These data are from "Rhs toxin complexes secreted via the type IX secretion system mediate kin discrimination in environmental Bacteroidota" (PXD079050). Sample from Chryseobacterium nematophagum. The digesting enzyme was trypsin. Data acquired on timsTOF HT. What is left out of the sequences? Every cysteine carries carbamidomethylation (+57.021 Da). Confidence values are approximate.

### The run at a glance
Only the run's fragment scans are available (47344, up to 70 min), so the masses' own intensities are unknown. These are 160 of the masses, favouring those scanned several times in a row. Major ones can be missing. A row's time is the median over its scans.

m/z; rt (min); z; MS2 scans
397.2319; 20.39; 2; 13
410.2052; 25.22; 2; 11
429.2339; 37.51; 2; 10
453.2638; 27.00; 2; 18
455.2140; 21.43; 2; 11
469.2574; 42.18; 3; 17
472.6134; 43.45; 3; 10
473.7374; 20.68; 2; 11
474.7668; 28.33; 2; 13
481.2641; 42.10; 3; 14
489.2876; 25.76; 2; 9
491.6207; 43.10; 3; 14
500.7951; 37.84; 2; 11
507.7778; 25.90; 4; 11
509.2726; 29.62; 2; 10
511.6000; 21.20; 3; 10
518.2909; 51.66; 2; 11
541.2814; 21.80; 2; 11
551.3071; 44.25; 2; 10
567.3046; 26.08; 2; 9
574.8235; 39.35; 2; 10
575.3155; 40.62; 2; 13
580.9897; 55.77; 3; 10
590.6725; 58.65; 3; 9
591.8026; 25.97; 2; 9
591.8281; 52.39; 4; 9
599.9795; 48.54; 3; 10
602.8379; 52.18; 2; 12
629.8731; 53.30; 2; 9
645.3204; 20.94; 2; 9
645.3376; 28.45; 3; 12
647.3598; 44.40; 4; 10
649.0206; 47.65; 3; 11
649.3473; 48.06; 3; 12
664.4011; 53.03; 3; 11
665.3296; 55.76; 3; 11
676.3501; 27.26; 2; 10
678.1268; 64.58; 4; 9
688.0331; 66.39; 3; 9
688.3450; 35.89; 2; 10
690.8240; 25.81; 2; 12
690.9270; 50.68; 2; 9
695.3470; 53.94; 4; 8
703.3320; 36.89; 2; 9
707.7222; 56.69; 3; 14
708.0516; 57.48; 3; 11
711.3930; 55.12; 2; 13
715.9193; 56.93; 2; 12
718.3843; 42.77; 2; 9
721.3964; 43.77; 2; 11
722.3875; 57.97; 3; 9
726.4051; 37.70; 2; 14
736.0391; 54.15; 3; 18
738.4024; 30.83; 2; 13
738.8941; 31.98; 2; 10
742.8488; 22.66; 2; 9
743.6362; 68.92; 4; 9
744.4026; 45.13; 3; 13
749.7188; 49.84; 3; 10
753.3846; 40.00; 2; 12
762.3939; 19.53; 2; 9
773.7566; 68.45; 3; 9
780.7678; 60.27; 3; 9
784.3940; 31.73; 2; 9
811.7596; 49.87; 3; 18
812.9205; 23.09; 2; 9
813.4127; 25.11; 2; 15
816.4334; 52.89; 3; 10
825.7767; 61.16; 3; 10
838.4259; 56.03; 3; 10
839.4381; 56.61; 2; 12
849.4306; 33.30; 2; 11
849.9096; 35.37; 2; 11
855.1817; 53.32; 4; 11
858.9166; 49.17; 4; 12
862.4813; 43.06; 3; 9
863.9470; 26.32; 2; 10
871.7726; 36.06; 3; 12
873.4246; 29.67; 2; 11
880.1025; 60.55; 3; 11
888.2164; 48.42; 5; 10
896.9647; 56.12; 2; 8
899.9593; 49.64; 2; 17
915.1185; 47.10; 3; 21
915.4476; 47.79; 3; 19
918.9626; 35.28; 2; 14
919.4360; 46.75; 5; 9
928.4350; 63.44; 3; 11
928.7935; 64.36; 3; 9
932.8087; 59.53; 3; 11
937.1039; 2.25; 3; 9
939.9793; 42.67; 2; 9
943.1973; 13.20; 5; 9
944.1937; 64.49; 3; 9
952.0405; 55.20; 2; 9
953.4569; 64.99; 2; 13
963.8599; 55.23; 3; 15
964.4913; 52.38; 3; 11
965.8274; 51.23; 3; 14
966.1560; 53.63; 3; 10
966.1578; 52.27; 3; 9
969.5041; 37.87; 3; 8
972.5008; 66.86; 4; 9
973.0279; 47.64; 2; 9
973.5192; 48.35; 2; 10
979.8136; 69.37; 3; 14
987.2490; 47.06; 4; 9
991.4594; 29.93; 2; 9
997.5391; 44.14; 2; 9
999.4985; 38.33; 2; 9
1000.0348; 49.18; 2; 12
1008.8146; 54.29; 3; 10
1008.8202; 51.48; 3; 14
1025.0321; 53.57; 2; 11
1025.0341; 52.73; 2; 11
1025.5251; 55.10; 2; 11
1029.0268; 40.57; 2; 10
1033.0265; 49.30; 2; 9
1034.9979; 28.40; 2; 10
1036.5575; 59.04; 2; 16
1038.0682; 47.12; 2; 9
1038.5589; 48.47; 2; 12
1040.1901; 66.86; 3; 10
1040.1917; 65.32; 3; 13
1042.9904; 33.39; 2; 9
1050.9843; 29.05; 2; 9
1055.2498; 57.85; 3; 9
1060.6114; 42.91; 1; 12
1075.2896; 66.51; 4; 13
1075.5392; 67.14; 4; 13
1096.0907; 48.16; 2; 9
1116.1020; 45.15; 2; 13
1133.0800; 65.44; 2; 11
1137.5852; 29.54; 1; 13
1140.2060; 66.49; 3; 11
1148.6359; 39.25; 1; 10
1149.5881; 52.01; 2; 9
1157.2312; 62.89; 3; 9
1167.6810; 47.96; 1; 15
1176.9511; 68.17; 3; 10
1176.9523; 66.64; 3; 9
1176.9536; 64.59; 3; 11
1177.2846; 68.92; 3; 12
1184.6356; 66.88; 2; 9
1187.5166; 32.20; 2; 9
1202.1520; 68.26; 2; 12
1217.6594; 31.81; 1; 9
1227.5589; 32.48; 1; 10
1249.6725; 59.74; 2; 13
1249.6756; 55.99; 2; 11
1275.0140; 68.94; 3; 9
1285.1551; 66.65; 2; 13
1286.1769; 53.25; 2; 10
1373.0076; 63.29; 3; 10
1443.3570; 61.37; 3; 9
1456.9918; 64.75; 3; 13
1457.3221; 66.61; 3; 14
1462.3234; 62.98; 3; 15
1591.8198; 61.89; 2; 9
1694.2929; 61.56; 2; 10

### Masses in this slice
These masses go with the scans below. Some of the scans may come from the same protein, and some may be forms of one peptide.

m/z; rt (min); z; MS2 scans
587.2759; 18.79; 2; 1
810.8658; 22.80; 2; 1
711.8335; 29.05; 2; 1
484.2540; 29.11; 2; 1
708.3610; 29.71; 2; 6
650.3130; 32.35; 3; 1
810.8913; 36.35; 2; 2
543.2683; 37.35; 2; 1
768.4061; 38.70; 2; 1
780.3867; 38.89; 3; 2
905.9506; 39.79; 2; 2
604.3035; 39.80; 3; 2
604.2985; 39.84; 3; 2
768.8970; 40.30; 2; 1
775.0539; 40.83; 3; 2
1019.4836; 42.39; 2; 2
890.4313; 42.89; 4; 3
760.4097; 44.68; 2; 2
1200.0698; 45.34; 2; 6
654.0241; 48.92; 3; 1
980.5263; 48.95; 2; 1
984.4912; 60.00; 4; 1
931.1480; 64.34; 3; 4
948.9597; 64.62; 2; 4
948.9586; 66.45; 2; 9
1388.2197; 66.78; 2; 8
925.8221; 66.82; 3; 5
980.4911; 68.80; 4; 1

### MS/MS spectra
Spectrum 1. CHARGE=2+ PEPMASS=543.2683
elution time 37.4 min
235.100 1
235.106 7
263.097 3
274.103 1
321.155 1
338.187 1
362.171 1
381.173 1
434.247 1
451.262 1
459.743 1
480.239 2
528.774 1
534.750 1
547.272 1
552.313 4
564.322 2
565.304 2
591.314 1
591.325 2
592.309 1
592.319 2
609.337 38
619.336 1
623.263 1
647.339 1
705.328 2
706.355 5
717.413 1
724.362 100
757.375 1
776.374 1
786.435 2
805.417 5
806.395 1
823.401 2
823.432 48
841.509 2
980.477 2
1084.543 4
Leading candidate: DFVDGTLYR (confidence 99%)
Ion assignments:
724.362	y6
823.432	y7
609.337	y5
235.106	a2
805.417	y7-H2O
706.355	y6-H2O
552.313	y4
591.325	y5-H2O
592.309	y5-NH3
274.103	int(DGT)
534.750	prec-NH3^2
362.171	b3
451.262	y3
321.155	y2-NH3

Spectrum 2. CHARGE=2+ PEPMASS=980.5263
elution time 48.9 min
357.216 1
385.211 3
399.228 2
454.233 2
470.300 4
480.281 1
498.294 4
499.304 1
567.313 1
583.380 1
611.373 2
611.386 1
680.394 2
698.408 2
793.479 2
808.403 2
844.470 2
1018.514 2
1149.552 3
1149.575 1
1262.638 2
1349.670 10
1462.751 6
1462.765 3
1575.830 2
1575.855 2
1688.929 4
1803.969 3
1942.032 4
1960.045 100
Leading candidate: VGDLIISLMDSNNKDVVK (confidence 99%)
Ion assignments:
1960.045	prec
1349.670	y12
1462.751	y13
498.294	b5
470.300	a5
1688.929	y15
1803.969	y16
385.211	b4
1149.552	y10
1575.830	y14
1018.514	y9
680.394	b7-H2O
698.408	b7
1262.638	y11
611.373	b6
808.403	b15^2
793.479	b8-H2O
583.380	a6
357.216	a4
480.281	b5-H2O

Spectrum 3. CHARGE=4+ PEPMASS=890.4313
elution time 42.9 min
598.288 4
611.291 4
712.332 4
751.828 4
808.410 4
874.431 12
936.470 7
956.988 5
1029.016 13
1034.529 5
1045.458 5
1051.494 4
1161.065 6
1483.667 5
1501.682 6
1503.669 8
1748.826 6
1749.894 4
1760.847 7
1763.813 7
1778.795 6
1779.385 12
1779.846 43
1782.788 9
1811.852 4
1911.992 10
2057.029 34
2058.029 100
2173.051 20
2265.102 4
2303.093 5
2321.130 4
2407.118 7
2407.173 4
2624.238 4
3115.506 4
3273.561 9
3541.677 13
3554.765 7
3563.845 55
Leading candidate: VWASHNLGADTSFDPNVPVKEIHGNYYQ(+0.98)WGR (confidence 45%); or VWASHNLGADTSFDPNVPVKEIHGN(+0.98)YYQWGR (confidence 30%); or something unlisted (confidence 25%)
Ion assignments for the first candidate:
2058.029	y17
1779.846	prec^2
2173.051	y18
874.431	y14^2
3273.561	y29
936.470	b9
1501.682	b14
2303.093	y19-NH3
1483.667	b14-H2O
3115.506	y27
2407.173	y20
712.332	y11^2
1811.852	b17
808.410	b7
2265.102	b21
1051.494	b10
611.291	b12-H2O^2

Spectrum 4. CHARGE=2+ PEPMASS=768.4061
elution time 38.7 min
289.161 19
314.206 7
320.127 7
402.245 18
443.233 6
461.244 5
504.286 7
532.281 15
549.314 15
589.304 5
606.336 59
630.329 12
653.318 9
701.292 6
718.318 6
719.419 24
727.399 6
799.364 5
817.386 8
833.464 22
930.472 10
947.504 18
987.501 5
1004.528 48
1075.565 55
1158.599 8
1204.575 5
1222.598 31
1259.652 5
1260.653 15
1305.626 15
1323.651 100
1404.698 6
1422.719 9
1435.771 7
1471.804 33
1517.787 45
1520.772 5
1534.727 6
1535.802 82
Leading candidate: LVTM(+15.99)AGNNLGFIGGR (confidence 99%)
Ion assignments:
1323.651	y13
1535.802	prec
606.336	y6
1075.565	y11
1004.528	y10
1222.598	y12
719.419	y7
833.464	y8
289.161	y3
947.504	y9
402.245	y4
549.314	y5
1305.626	y13-H2O
532.281	b5
930.472	b9
1422.719	y14
653.318	y13-H2O^2
1158.599	y12-CH4SO
817.386	b8
314.206	b3
320.127	int(TM(+15.99)A)
504.286	a5
1404.698	y14-H2O
443.233	b4-H2O
589.304	b6
1259.652	y13-CH4SO
461.244	b4
987.501	b10

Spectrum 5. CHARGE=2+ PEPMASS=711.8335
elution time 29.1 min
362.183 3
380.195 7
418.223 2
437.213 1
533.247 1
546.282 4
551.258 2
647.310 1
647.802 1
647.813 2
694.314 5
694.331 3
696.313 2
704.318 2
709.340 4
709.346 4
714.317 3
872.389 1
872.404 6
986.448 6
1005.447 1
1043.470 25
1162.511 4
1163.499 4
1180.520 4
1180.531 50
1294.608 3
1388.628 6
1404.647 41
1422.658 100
Leading candidate: EIHGNYYQWGR (confidence 50%); or ELHGNYYQWGR (confidence 50%)
Ion assignments for the first candidate:
1422.658	prec
1180.531	y9
1043.470	y8
380.195	b3
986.448	y7
872.404	y6
546.282	y4
709.340	y5
1163.499	y9-NH3
362.183	b3-H2O
714.317	b6
418.223	y3
647.813	y10^2 13C
696.313	b6-H2O
551.258	b5
647.310	y10^2
1005.447	b8
437.213	b4
533.247	b5-H2O

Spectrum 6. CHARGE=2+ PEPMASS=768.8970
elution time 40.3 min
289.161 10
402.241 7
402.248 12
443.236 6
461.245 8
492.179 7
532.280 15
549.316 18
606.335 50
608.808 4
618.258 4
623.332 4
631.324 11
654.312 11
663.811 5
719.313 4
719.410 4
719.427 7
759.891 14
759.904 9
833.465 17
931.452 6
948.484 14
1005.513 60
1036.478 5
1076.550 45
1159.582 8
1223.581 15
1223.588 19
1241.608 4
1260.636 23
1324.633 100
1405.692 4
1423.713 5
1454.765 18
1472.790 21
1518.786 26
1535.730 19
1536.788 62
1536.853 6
Against scan 4, this peptide measures about 0.98 Da heavier. The peaks in common include scan 4's b4, b5, y3, y4, y5, y6, y7 and y8. Moved by the same mass: that scan's b9 to 931.452, y9 to 948.484, y10 to 1005.513, y11 to 1076.550, y12 to 1223.581.
Leading candidate: LVTM(+15.99)AGN(+0.98)NLGFIGGR (confidence 98%)
Ion assignments:
1324.633	y13
1536.788	prec
1005.513	y10
606.335	y6
1076.550	y11
1260.636	y13-CH4SO
549.316	y5
833.465	y8
532.280	b5
1223.581	y12
948.484	y9
759.891	prec-H2O^2
402.248	y4
654.312	y13-NH3^2
289.161	y3
461.245	b4
1159.582	y12-CH4SO
719.427	y7
443.236	b4-H2O
931.452	b9
1423.713	y14
1405.692	y14-H2O

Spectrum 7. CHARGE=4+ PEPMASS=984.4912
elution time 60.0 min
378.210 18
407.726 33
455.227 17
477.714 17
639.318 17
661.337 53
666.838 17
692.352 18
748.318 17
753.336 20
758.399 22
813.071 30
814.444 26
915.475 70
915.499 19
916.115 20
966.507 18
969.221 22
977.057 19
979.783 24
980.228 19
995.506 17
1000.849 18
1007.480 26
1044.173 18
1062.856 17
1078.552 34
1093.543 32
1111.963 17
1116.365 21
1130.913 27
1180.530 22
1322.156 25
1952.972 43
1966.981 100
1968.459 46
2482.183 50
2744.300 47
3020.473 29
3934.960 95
Leading candidate: FTGNQLFEAIATGVYTM(+15.99)DQHGAIVYIYTPADEVKR (confidence 60%); or something unlisted (confidence 40%)
Ion assignments:
3934.960	prec
661.337	b6
2482.183	b23
2744.300	b25
1078.552	y9
407.726	y7^2
3020.473	b27
814.444	y7
980.228	prec-NH3^4
915.499	y8
692.352	y18^3

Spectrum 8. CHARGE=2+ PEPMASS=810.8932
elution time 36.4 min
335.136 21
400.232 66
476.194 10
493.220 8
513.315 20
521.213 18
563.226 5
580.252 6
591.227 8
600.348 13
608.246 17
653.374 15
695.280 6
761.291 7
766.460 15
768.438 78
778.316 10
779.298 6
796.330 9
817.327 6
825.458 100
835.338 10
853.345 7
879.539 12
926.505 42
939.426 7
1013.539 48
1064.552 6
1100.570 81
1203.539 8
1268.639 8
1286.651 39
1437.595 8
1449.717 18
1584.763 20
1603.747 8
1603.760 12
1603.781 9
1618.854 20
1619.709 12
Leading candidate: GNYWSSTGPASLPGAR (confidence 99%)
Ion assignments:
825.458	y9
1100.570	y12
768.438	y8
400.232	y4
1013.539	y11
926.505	y10
1286.651	y13
335.136	b3
513.315	y5
521.213	b4
1449.717	y14
608.246	b5
653.374	y7-H2O
600.348	y6
835.338	b8-H2O
778.316	b7-H2O
796.330	b7
493.220	a4
1203.539	b12-H2O
591.227	b5-NH3
1268.639	y13-H2O
853.345	b8
580.252	a5
779.298	b7-NH3
695.280	b6

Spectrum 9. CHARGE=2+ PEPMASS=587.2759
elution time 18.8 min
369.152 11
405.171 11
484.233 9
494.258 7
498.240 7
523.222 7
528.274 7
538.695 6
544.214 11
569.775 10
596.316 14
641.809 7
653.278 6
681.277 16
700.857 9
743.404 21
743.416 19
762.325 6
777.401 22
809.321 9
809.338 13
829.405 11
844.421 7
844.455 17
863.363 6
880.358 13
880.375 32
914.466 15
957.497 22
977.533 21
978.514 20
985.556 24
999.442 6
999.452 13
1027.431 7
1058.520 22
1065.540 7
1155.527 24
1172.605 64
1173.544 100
Leading candidate: DGSHFHQAFK (confidence 99%)
Ion assignments:
1173.544	prec
880.375	b8
1058.520	y9
777.401	y6
681.277	b6
914.466	y7
809.338	b7
544.214	b5
405.171	b7^2
484.233	int(FHQA)
1027.431	b9
999.442	a9
653.278	a6

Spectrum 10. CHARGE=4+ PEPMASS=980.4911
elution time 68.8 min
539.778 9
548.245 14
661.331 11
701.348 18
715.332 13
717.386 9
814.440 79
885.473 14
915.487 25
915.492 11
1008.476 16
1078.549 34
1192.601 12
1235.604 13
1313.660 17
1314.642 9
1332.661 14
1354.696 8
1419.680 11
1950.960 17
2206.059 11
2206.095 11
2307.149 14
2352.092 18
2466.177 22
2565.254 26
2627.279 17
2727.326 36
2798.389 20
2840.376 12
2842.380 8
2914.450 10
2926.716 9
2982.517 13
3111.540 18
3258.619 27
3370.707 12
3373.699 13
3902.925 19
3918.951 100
Leading candidate: FTGNQLFEAIATGVYTMDQHGAIVYIYTPADEVKR (confidence 99%)
Ion assignments:
3918.951	prec
814.440	y7
2727.326	y24
1078.549	y9
3258.619	y29
2565.254	b24
915.487	y8
2466.177	b23
2798.389	y25
3111.540	y28
1313.660	y23^2
1008.476	b9
548.245	b5
2307.149	y20
1332.661	b13-H2O
2982.517	y27
1235.604	y21^2
1192.601	b11
661.331	b6
2206.095	y19
717.386	y6
539.778	y9^2
1354.696	y11

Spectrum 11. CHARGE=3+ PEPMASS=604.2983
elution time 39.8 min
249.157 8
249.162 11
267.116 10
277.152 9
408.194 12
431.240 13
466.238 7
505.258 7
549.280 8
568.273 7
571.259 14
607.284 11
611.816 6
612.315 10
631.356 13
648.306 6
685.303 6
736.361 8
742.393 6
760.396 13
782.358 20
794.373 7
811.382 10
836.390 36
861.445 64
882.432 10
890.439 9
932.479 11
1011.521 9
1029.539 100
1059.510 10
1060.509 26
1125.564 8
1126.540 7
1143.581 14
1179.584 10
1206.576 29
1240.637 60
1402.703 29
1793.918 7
Leading candidate: YIMYPNPATETVHFK (confidence 99%)
Ion assignments:
1029.539	y9
861.445	y7
1240.637	y11
782.358	b6
1143.581	y10
571.259	b4
431.240	y3
760.396	y6
631.356	y5
408.194	b3
249.162	a2
932.479	y8
612.315	y11-NH3^2
277.152	b2
1011.521	y9-H2O
1125.564	y10-H2O
1126.540	y10-NH3
611.816	y11-H2O^2
742.393	y6-H2O

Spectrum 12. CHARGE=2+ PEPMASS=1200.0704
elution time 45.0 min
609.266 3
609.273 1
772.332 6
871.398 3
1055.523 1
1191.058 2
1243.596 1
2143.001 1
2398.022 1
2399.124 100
Leading candidate: IGSFTSSNTNFTSALVYSCGASK (confidence 60%); or something unlisted (confidence 40%)
Ion assignments:
2399.124	prec
772.332	y7
609.266	y6
871.398	y8
1191.058	prec-H2O^2
1055.523	y10
1243.596	y12

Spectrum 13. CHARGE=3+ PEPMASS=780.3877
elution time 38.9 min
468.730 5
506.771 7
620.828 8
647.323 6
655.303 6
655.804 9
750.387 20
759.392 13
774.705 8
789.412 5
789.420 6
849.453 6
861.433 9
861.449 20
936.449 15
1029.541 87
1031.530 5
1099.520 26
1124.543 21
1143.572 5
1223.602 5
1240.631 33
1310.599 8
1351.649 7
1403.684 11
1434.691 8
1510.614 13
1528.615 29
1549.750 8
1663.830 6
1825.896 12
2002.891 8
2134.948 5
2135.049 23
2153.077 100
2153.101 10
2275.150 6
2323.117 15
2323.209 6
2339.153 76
Relative to scan 11, the neutral mass is about 528.27 Da heavier. Recurring here: scan 11's y7, y9, y10 and y11. Moved by the same mass: scan 11's b3 to 936.449 (b8 here), b4 to 1099.520 (b9 here), b6 to 1310.599 (b11 here).
Leading candidate: ADPTKYIM(+15.99)YPNPATETVHFK (confidence 90%)
Ion assignments:
2153.077	y18
1029.541	y9
2339.153	prec
1240.631	y11
1099.520	b9
2135.049	y18-H2O
750.387	int(PTKYIM(+15.99))
861.449	y7
936.449	b8
1403.684	y12
655.804	b11^2
774.705	prec-NH3^3
1310.599	b11
620.828	y11^2
1663.830	y14
789.412	b7
468.730	b8^2
1143.572	y10
1223.602	y11-NH3

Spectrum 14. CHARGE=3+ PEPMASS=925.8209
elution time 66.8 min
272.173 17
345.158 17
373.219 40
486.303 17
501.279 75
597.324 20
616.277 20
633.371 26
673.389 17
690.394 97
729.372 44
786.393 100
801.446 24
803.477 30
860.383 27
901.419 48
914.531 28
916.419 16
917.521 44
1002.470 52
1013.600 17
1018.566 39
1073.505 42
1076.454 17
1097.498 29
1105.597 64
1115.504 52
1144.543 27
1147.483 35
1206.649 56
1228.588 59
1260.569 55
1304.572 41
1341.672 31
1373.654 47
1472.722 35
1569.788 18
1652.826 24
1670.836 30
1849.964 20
Leading candidate: IGMGTSSPEPSAILDLTSTNLGFLTPR (confidence 99%)
Ion assignments:
690.394	y6
501.279	y9-NH3^2
1105.597	y10
1228.588	b13
1206.649	y11
1115.504	b12
917.521	y8
373.219	y3
1018.566	y9
1341.672	b14
803.477	y7
1670.836	b17
1097.498	b12-H2O
860.383	b9
633.371	y5
1652.826	b17-H2O
616.277	b7-H2O
597.324	int(PSAILD)
1569.788	b16
486.303	y4
272.173	y2
Another precursor seems to contribute: NMVTGAAQMDGAILVCAATDGPMPQTR, charge 3, m/z 926.10; its peaks: b3 345.158, y6 729.372, y7 786.393, y8 901.419, y9 1002.470, y10 1073.505, b11 1076.454, y11 1144.543, b12 1147.483, b13 1260.569, y12 1304.572, b14 1373.654, b15 1472.722

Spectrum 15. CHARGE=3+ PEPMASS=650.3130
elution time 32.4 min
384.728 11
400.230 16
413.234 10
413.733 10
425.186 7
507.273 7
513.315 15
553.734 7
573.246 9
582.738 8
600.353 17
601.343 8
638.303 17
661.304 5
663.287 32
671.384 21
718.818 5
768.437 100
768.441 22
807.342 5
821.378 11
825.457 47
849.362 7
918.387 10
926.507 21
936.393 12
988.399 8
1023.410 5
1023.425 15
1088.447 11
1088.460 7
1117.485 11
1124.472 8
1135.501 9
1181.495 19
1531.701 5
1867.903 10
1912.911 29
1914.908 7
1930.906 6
Against scan 8, the neutral mass is about 328.15 Da heavier. Shared peaks include that scan's y4, y5, y6, y8, y9 and y10. Moved by the same mass: scan 8's b3 to 663.287 (b6 here), b4 to 849.362 (b7 here), b5 to 936.393 (b8 here), b6 to 1023.425 (b9 here), b7 to 1124.472 (b10 here).
Leading candidate: GDRGNYWSSTGPASLPGAR (confidence 99%)
Ion assignments:
768.437	y8
825.457	y9
663.287	b6
926.507	y10
671.384	y7
1181.495	b11
600.353	y6
400.230	y4
513.315	y5
1023.425	b9
936.393	b8
384.728	y8^2
413.733	y9^2 13C
413.234	y9^2
918.387	b8-H2O
582.738	b11-NH3^2
1124.472	b10
849.362	b7
507.273	y11^2
553.734	b10-H2O^2
425.186	b7^2
1531.701	b15-H2O
718.818	b14^2

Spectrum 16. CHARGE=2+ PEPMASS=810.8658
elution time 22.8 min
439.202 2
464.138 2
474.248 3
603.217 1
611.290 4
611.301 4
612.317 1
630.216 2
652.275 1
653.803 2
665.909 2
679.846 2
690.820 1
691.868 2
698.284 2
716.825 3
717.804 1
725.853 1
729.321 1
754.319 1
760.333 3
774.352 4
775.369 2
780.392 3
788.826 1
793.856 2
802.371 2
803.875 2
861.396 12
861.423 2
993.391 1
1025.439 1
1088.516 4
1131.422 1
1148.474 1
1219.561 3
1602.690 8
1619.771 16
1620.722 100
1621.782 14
Leading candidate: GNETMNLSYHGGANR (confidence 90%)
Ion assignments:
1620.722	prec
861.396	y8
1088.516	y10
611.301	y6
774.352	y7
760.333	b7
474.248	y5
716.825	y13-NH3^2
1219.561	y11
630.216	b6-NH3
993.391	b9-NH3

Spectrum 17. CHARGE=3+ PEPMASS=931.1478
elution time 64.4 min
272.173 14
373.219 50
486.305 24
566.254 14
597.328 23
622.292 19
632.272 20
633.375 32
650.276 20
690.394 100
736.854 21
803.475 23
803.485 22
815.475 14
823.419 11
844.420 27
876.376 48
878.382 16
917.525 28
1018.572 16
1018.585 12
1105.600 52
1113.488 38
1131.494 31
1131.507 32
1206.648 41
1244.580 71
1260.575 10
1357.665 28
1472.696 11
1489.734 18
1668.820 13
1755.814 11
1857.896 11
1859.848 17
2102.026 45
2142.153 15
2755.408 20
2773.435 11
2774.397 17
Compared with scan 14, the neutral mass is about 15.98 Da heavier. Shared peaks include that scan's y4, y5, y6, y7, y8, y9, y10 and y11. Moved by the same mass: scan 14's b9 to 876.376, b12 to 1131.494, b13 to 1244.580, b14 to 1357.665.
Leading candidate: IGM(+15.99)GTSSPEPSAILDLTSTNLGFLTPR (confidence 99%)
Ion assignments:
690.394	y6
1244.580	b13
1105.600	y10
373.219	y3
876.376	b9
2102.026	b21
1206.648	y11
1113.488	b12-H2O
633.375	y5
1131.494	b12
917.525	y8
1357.665	b14
486.305	y4
803.475	y7
597.328	int(PSAILD)
650.276	b7
632.272	b7-H2O
1018.572	y9
2142.153	y20
272.173	y2
1668.820	b17-H2O
1472.696	b15

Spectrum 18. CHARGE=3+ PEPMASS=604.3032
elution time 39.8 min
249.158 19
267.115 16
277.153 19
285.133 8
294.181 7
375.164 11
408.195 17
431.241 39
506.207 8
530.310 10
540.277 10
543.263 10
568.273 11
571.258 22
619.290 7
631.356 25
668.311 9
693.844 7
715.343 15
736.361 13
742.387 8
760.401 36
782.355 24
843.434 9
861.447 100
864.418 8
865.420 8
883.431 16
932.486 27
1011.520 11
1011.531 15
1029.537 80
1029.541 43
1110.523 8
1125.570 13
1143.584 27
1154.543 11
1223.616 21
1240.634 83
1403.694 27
Same precursor as scan 11 and at about the same time. Shared peaks include that scan's y3, y5, y6, y7, y8, y9, y10 and y11.
Leading candidate: YIMYPNPATETVHFK (confidence 99%)
Ion assignments:
861.447	y7
1240.634	y11
1029.537	y9
431.241	y3
760.401	y6
1143.584	y10
1403.694	y12
932.486	y8
631.356	y5
782.355	b6
571.258	b4
1223.616	y11-NH3
277.153	b2
249.158	a2
408.195	b3
1011.531	y9-H2O
1125.570	y10-H2O
375.164	int(YPN)
530.310	y4
543.263	a4
843.434	y7-H2O
668.311	b5
742.387	y6-H2O
285.133	int(HF)
506.207	int(MYPN)
693.844	y12-NH3^2
294.181	y2

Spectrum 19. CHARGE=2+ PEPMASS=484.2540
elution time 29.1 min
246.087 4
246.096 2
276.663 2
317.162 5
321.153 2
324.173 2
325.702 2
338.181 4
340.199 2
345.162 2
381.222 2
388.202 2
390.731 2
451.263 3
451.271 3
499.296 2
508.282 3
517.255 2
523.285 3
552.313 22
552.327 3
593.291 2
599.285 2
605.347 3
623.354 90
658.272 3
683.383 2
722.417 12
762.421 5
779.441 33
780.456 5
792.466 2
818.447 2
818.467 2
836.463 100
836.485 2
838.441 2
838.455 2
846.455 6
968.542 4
Leading candidate: MGGVATIYR (confidence 99%)
Ion assignments:
836.463	y8
623.354	y5
779.441	y7
552.313	y4
722.417	y6
762.421	y7-NH3
317.162	a4
338.181	y2
246.087	b3
605.347	y5-H2O
451.263	y3
321.153	y2-NH3
276.663	y4^2
345.162	b4
818.447	y8-H2O
381.222	y7-H2O^2

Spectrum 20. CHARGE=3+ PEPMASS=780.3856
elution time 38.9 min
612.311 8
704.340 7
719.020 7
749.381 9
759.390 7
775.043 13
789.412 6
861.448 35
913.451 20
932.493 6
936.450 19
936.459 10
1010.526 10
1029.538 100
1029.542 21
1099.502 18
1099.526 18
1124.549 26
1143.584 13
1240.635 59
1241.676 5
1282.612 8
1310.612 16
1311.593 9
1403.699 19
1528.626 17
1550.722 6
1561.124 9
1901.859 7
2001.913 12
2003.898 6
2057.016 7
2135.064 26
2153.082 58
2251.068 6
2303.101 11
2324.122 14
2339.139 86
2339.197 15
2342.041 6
Same precursor as scan 13 and at about the same time. Recurring here: that scan's b8, b11, y7, y9, y10, y11, y12 and y18.
Leading candidate: ADPTKYIM(+15.99)YPNPATETVHFK (confidence 90%)
Ion assignments:
1029.538	y9
2339.139	prec
1240.635	y11
2153.082	y18
861.448	y7
2135.064	y18-H2O
936.450	b8
1403.699	y12
1310.612	b11
1143.584	y10
612.311	y11-NH3^2
1282.612	a11
704.340	b12^2
1550.722	y13
932.493	y8
789.412	b7
2251.068	y19-NH3

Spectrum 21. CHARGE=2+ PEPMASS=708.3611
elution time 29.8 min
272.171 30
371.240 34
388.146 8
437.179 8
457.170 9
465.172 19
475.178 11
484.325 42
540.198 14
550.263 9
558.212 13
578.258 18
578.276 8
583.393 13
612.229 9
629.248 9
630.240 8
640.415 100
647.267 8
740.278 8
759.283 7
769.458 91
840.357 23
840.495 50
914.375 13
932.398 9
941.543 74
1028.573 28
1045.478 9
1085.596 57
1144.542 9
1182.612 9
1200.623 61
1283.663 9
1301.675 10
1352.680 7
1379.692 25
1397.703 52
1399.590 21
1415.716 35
Leading candidate: NTDGSTAEGVIVPR (confidence 99%)
Ion assignments:
640.415	y6
769.458	y7
941.543	y9
1200.623	y12
1085.596	y11
840.495	y8
484.325	y4
1415.716	prec
371.240	y3
272.171	y2
1028.573	y10
583.393	y5
558.212	b6-H2O
475.178	b5
1301.675	y13
629.248	b7-H2O
1182.612	y12-H2O
1144.542	b12
457.170	b5-H2O
1045.478	b11
1283.663	y13-H2O
932.398	b10
647.267	b7
388.146	b4
630.240	b7-NH3
759.283	b8-NH3

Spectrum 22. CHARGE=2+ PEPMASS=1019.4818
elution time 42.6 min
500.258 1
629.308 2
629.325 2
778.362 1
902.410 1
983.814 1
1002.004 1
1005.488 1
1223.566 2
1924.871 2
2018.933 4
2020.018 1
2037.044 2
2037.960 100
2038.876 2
Leading candidate: LPTSTEWSMLNN(+0.98)NSSVTR (confidence 45%); or LPTSTEWSMLNNN(+0.98)SSVTR (confidence 40%); or something unlisted (confidence 15%)
Ion assignments for the first candidate:
1924.871	y17
1223.566	y11
629.308	b6
500.258	b5
778.362	y7
902.410	b8
1005.488	y9

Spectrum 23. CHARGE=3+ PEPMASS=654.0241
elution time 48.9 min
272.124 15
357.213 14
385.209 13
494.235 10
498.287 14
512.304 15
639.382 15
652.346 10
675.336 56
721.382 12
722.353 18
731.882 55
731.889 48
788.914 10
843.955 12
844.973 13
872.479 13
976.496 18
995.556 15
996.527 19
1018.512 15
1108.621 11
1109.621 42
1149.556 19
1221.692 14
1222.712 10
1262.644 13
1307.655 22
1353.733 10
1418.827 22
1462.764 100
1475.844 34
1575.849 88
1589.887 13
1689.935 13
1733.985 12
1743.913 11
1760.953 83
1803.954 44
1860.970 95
Same neutral mass as scan 2, at another charge and at about the same time. The peaks in common include scan 2's b4, b5, y9, y10, y11, y13, y14 and y16.
Leading candidate: VGDLIISLMDSNNKDVVK (confidence 99%)
Ion assignments:
1462.764	y13
1860.970	y17
1575.849	y14
675.336	y12^2
731.882	y13^2
1803.954	y16
1149.556	y10
272.124	b3
1018.512	y9
498.287	b5
357.213	a4
385.209	b4
1262.644	y11
844.973	y15^2

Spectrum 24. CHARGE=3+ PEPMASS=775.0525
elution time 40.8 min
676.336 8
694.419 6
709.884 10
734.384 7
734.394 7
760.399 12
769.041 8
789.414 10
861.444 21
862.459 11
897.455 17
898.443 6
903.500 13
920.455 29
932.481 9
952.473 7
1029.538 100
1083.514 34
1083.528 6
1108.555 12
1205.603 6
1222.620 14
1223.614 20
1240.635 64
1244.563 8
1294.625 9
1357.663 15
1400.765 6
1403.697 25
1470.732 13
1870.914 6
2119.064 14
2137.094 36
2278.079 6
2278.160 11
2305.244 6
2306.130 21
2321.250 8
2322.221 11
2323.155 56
Against scan 20, the neutral mass is about 16.00 Da lighter. Recurring here: that scan's b7, y7, y8, y9, y11 and y12. Moved by the same mass: that scan's b8 to 920.455, b11 to 1294.625, y18 to 2137.094.
Leading candidate: ADPTKYIMYPNPATETVHFK (confidence 90%)
Ion assignments:
1029.538	y9
1240.635	y11
2323.155	prec
2137.094	y18
1083.514	b9
920.455	b8
1403.697	y12
861.444	y7
1223.614	y11-NH3
1222.620	y11-H2O
2119.064	y18-H2O
760.399	y6
789.414	b7
932.481	y8
1294.625	b11
676.336	b6
769.041	prec-H2O^3
734.394	int(PTKYIM)

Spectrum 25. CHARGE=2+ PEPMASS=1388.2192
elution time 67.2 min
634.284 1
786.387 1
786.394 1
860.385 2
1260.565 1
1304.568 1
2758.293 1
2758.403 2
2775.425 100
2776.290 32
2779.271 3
Leading candidate: IGMGTSSPEPSAILDLTSTNLGFLTPR (confidence 60%); or something unlisted (confidence 40%)
Ion assignments:
2775.425	prec
860.385	b9
634.284	b7

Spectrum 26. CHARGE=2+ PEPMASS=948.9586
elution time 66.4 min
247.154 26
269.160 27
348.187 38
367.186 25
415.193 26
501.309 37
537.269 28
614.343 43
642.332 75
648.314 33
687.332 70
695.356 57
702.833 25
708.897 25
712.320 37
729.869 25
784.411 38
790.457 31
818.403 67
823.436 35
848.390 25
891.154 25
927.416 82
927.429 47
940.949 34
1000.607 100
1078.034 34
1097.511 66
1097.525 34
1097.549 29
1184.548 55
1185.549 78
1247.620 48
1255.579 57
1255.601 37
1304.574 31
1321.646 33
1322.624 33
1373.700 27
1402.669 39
Leading candidate: SLFFFASGINTTSYDAR (confidence 99%)
Ion assignments:
927.416	y8
1185.549	y11 13C
642.332	b5
695.356	b6-H2O
1184.548	y11
1402.669	y13
348.187	b3
1255.601	y12
712.320	y6
1097.525	y10
1373.700	b13

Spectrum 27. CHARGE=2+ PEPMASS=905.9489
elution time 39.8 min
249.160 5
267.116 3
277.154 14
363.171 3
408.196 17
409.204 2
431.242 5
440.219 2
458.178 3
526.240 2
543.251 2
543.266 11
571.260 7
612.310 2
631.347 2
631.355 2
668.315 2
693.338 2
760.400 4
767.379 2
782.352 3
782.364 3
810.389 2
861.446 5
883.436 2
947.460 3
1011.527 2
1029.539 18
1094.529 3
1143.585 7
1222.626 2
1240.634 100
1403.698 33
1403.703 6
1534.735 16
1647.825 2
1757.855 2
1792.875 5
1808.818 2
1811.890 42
Same neutral mass as scan 18, in a different charge state and at about the same time. Shared peaks include scan 18's y3, y5, y6, y7, y9, y10, y11 and y12.
Leading candidate: YIMYPNPATETVHFK (confidence 99%)
Ion assignments:
1240.634	y11
1403.698	y12
1029.539	y9
408.196	b3
1534.735	y13
277.154	b2
543.266	a4
1143.585	y10
571.260	b4
431.242	y3
861.446	y7
249.160	a2
760.400	y6
782.352	b6
631.355	y5
668.315	b5
693.338	y12-H2O^2
1222.626	y11-H2O
1647.825	y14
1011.527	y9-H2O
612.310	y11-NH3^2

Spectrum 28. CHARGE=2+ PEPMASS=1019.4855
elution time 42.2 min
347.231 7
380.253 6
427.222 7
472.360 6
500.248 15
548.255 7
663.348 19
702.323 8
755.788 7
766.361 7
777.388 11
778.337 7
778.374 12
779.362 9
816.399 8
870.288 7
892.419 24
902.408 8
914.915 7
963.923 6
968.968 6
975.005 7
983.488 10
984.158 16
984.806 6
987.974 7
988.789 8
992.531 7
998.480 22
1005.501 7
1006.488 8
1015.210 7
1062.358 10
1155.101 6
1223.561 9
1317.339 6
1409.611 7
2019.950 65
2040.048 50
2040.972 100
Leading candidate: LPTSTEWSMLNN(+0.98)NSSVTR (confidence 75%); or LPTSTEWSMLN(+0.98)NNSSVTR (confidence 10%)
Ion assignments for the first candidate:
892.419	y8
663.348	y6
778.374	y7
1223.561	y11
1005.501	y9

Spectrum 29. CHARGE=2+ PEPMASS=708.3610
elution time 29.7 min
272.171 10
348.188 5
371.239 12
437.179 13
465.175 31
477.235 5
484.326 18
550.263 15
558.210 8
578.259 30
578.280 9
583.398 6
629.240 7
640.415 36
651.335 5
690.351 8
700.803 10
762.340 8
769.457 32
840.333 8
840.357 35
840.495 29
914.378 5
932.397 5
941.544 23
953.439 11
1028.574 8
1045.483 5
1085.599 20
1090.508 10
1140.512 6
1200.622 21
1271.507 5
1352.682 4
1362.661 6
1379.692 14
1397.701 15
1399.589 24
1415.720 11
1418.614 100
Same precursor as scan 21 and at about the same time. The peaks in common include that scan's y5, y6, y7, y8, y9, y10, y11 and y12.
Leading candidate: NTDGSTAEGVIVPR (confidence 99%)
Ion assignments:
640.415	y6
769.457	y7
840.495	y8
941.544	y9
1200.622	y12
1085.599	y11
484.326	y4
371.239	y3
1415.720	prec
272.171	y2
1028.574	y10
558.210	b6-H2O
583.398	y5
1045.483	b11
932.397	b10
914.378	b10-H2O
651.335	y13^2

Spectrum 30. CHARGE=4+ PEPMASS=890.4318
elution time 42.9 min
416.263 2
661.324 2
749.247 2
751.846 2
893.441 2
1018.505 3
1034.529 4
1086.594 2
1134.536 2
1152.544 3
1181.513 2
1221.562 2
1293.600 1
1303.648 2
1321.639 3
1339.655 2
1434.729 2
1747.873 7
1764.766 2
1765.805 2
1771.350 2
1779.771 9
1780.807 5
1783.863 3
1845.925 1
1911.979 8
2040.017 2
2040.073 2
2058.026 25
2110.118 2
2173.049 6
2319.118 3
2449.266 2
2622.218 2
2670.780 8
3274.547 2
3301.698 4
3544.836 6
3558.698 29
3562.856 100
Leading candidate: VWASHNLGADTSFDPNVPVKEIHGNYYQ(+0.98)WGR (confidence 30%); or VWASHNLGADTSFDPNVPVKEIHGN(+0.98)YYQWGR (confidence 20%); or something unlisted (confidence 50%)
Ion assignments for the first candidate:
3558.698	prec
2058.026	y17
2173.049	y18
1152.544	b11
1221.562	b12-H2O
1181.513	y9
2040.017	y17-H2O
1134.536	b11-H2O

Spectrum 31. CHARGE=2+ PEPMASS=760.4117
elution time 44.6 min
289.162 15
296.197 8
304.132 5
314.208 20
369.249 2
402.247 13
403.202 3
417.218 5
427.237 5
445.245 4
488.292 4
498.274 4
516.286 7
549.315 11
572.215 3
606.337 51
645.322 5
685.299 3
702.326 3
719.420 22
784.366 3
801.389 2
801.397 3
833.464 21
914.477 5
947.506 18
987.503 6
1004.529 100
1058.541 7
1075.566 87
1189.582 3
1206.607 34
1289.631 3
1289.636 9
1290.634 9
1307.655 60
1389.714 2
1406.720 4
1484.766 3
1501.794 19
Compared with scan 4, the neutral mass is about 15.99 Da lighter. The peaks in common include that scan's y4, y5, y6, y7, y8, y9, y10 and y11. Shifted by that mass: that scan's b4 to 445.245, b5 to 516.286, b8 to 801.389, b9 to 914.477, y12 to 1206.607.
Leading candidate: LVTMAGNNLGFIGGR (confidence 99%)
Ion assignments:
1004.529	y10
1075.566	y11
1307.655	y13
606.337	y6
1206.607	y12
719.420	y7
833.464	y8
314.208	b3
947.506	y9
289.162	y3
402.247	y4
549.315	y5
1290.634	y13-NH3
1289.636	y13-H2O
296.197	b3-H2O
516.286	b5
1058.541	y11-NH3
987.503	y10-NH3
645.322	y13-H2O^2
427.237	b4-H2O
304.132	int(TMA)
914.477	b9
498.274	b5-H2O
1406.720	y14
445.245	b4
488.292	a5
403.202	int(VTMA)
784.366	b8-NH3
1189.582	y12-NH3
801.389	b8

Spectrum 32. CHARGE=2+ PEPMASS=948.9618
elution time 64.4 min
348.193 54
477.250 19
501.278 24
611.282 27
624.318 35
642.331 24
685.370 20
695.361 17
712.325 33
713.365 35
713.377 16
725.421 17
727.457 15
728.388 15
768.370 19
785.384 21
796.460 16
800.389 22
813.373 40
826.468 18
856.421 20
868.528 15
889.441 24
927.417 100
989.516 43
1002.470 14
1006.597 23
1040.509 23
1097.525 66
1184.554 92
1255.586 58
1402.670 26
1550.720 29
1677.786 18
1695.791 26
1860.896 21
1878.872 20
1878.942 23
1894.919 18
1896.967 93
Same precursor as scan 26, but 2 min earlier. Shared peaks include scan 26's b3, b5, y6, y8, y10, y11, y12 and y13.
Leading candidate: SLFFFASGINTTSYDAR (confidence 99%)
Ion assignments:
927.417	y8
1184.554	y11
1097.525	y10
1255.586	y12
348.193	b3
813.373	y7
624.318	b5-H2O
713.365	b6
712.325	y6
611.282	y5
1402.670	y13
642.331	b5
1040.509	y9
800.389	b7
685.370	a6
477.250	b4-H2O
695.361	b6-H2O

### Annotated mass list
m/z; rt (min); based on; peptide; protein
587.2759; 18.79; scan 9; DGSHFHQAFK; coproporphyrinogen oxidase (A0A3M7LDT3)
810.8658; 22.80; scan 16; GNETMNLSYHGGANR; T9SS C-terminal target domain-containing protein (A0A3M7L7G4)
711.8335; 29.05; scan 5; EIHGNYYQWGR (I or L uncertain); Uncharacterized protein (A0A3M7LBG2)
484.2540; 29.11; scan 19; MGGVATIYR; Uncharacterized protein (A0A3M7LBG2)
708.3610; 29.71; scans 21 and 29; NTDGSTAEGVIVPR; Uncharacterized protein (A0A3M7LBG2)
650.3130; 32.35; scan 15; GDRGNYWSSTGPASLPGAR; Uncharacterized protein (A0A3M7LBG2)
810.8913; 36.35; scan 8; GNYWSSTGPASLPGAR; Uncharacterized protein (A0A3M7LBG2)
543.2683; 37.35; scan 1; DFVDGTLYR; Uncharacterized protein (A0A3M7LBG2)
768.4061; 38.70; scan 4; LVTM(+15.99)AGNNLGFIGGR; Uncharacterized protein (A0A3M7LBG2)
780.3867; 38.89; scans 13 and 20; ADPTKYIM(+15.99)YPNPATETVHFK; T9SS C-terminal target domain-containing protein (A0A3M7L7G4)
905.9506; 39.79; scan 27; YIMYPNPATETVHFK; T9SS C-terminal target domain-containing protein (A0A3M7L7G4)
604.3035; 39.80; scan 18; YIMYPNPATETVHFK; T9SS C-terminal target domain-containing protein (A0A3M7L7G4)
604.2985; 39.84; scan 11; YIMYPNPATETVHFK; T9SS C-terminal target domain-containing protein (A0A3M7L7G4)
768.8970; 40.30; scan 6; LVTM(+15.99)AGN(+0.98)NLGFIGGR; Uncharacterized protein (A0A3M7LBG2)
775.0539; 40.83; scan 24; ADPTKYIMYPNPATETVHFK; T9SS C-terminal target domain-containing protein (A0A3M7L7G4)
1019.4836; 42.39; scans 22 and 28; LPTSTEWSMLNN(+0.98)NSSVTR (site uncertain); Uncharacterized protein (A0A3M7LBG2)
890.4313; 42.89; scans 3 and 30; VWASHNLGADTSFDPNVPVKEIHGNYYQ(+0.98)WGR (only a guess); Uncharacterized protein (A0A3M7LBG2), if the peptide is right
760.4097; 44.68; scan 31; LVTMAGNNLGFIGGR; Uncharacterized protein (A0A3M7LBG2)
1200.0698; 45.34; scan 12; IGSFTSSNTNFTSALVYSCGASK (uncertain); Uncharacterized protein (A0A3M7LBG2), if the peptide is right
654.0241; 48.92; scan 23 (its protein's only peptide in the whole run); VGDLIISLMDSNNKDVVK; Uncharacterized protein (A0A3M7L9Q6) (rests on one peptide)
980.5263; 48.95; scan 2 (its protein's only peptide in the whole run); VGDLIISLMDSNNKDVVK; Uncharacterized protein (A0A3M7L9Q6) (rests on one peptide)
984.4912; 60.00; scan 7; FTGNQLFEAIATGVYTM(+15.99)DQHGAIVYIYTPADEVKR (uncertain); Uncharacterized protein (A0A3M7LBG2), if the peptide is right
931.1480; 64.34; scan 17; IGM(+15.99)GTSSPEPSAILDLTSTNLGFLTPR; Uncharacterized protein (A0A3M7LBG2)
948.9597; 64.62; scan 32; SLFFFASGINTTSYDAR; Uncharacterized protein (A0A3M7LBG2)
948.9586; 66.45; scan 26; SLFFFASGINTTSYDAR; Uncharacterized protein (A0A3M7LBG2)
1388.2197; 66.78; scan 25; IGMGTSSPEPSAILDLTSTNLGFLTPR (uncertain); Uncharacterized protein (A0A3M7LBG2), if the peptide is right
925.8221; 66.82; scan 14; IGMGTSSPEPSAILDLTSTNLGFLTPR; Uncharacterized protein (A0A3M7LBG2)
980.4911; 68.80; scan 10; FTGNQLFEAIATGVYTMDQHGAIVYIYTPADEVKR; Uncharacterized protein (A0A3M7LBG2)

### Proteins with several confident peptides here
- Scans 1, 4, 5, 6, 8, 10, 14, 15, 17, 19, 21, 22, 26, 28, 29, 31 and 32: 11 peptides of Uncharacterized protein (D1632_14965, A0A3M7LBG2). These scans cover residues 39-87, 112-120, 130-171, 463-473, 523-540, 573-581 and 583-618 of its 629 residues. Scans 3, 7, 12, 25 and 30 may belong here too.
- Scans 11, 13, 16, 18, 20, 24 and 27: 3 peptides of T9SS C-terminal target domain-containing protein (D1632_17135, A0A3M7L7G4). These scans cover residues 144-158 and 178-197 of its 254 residues.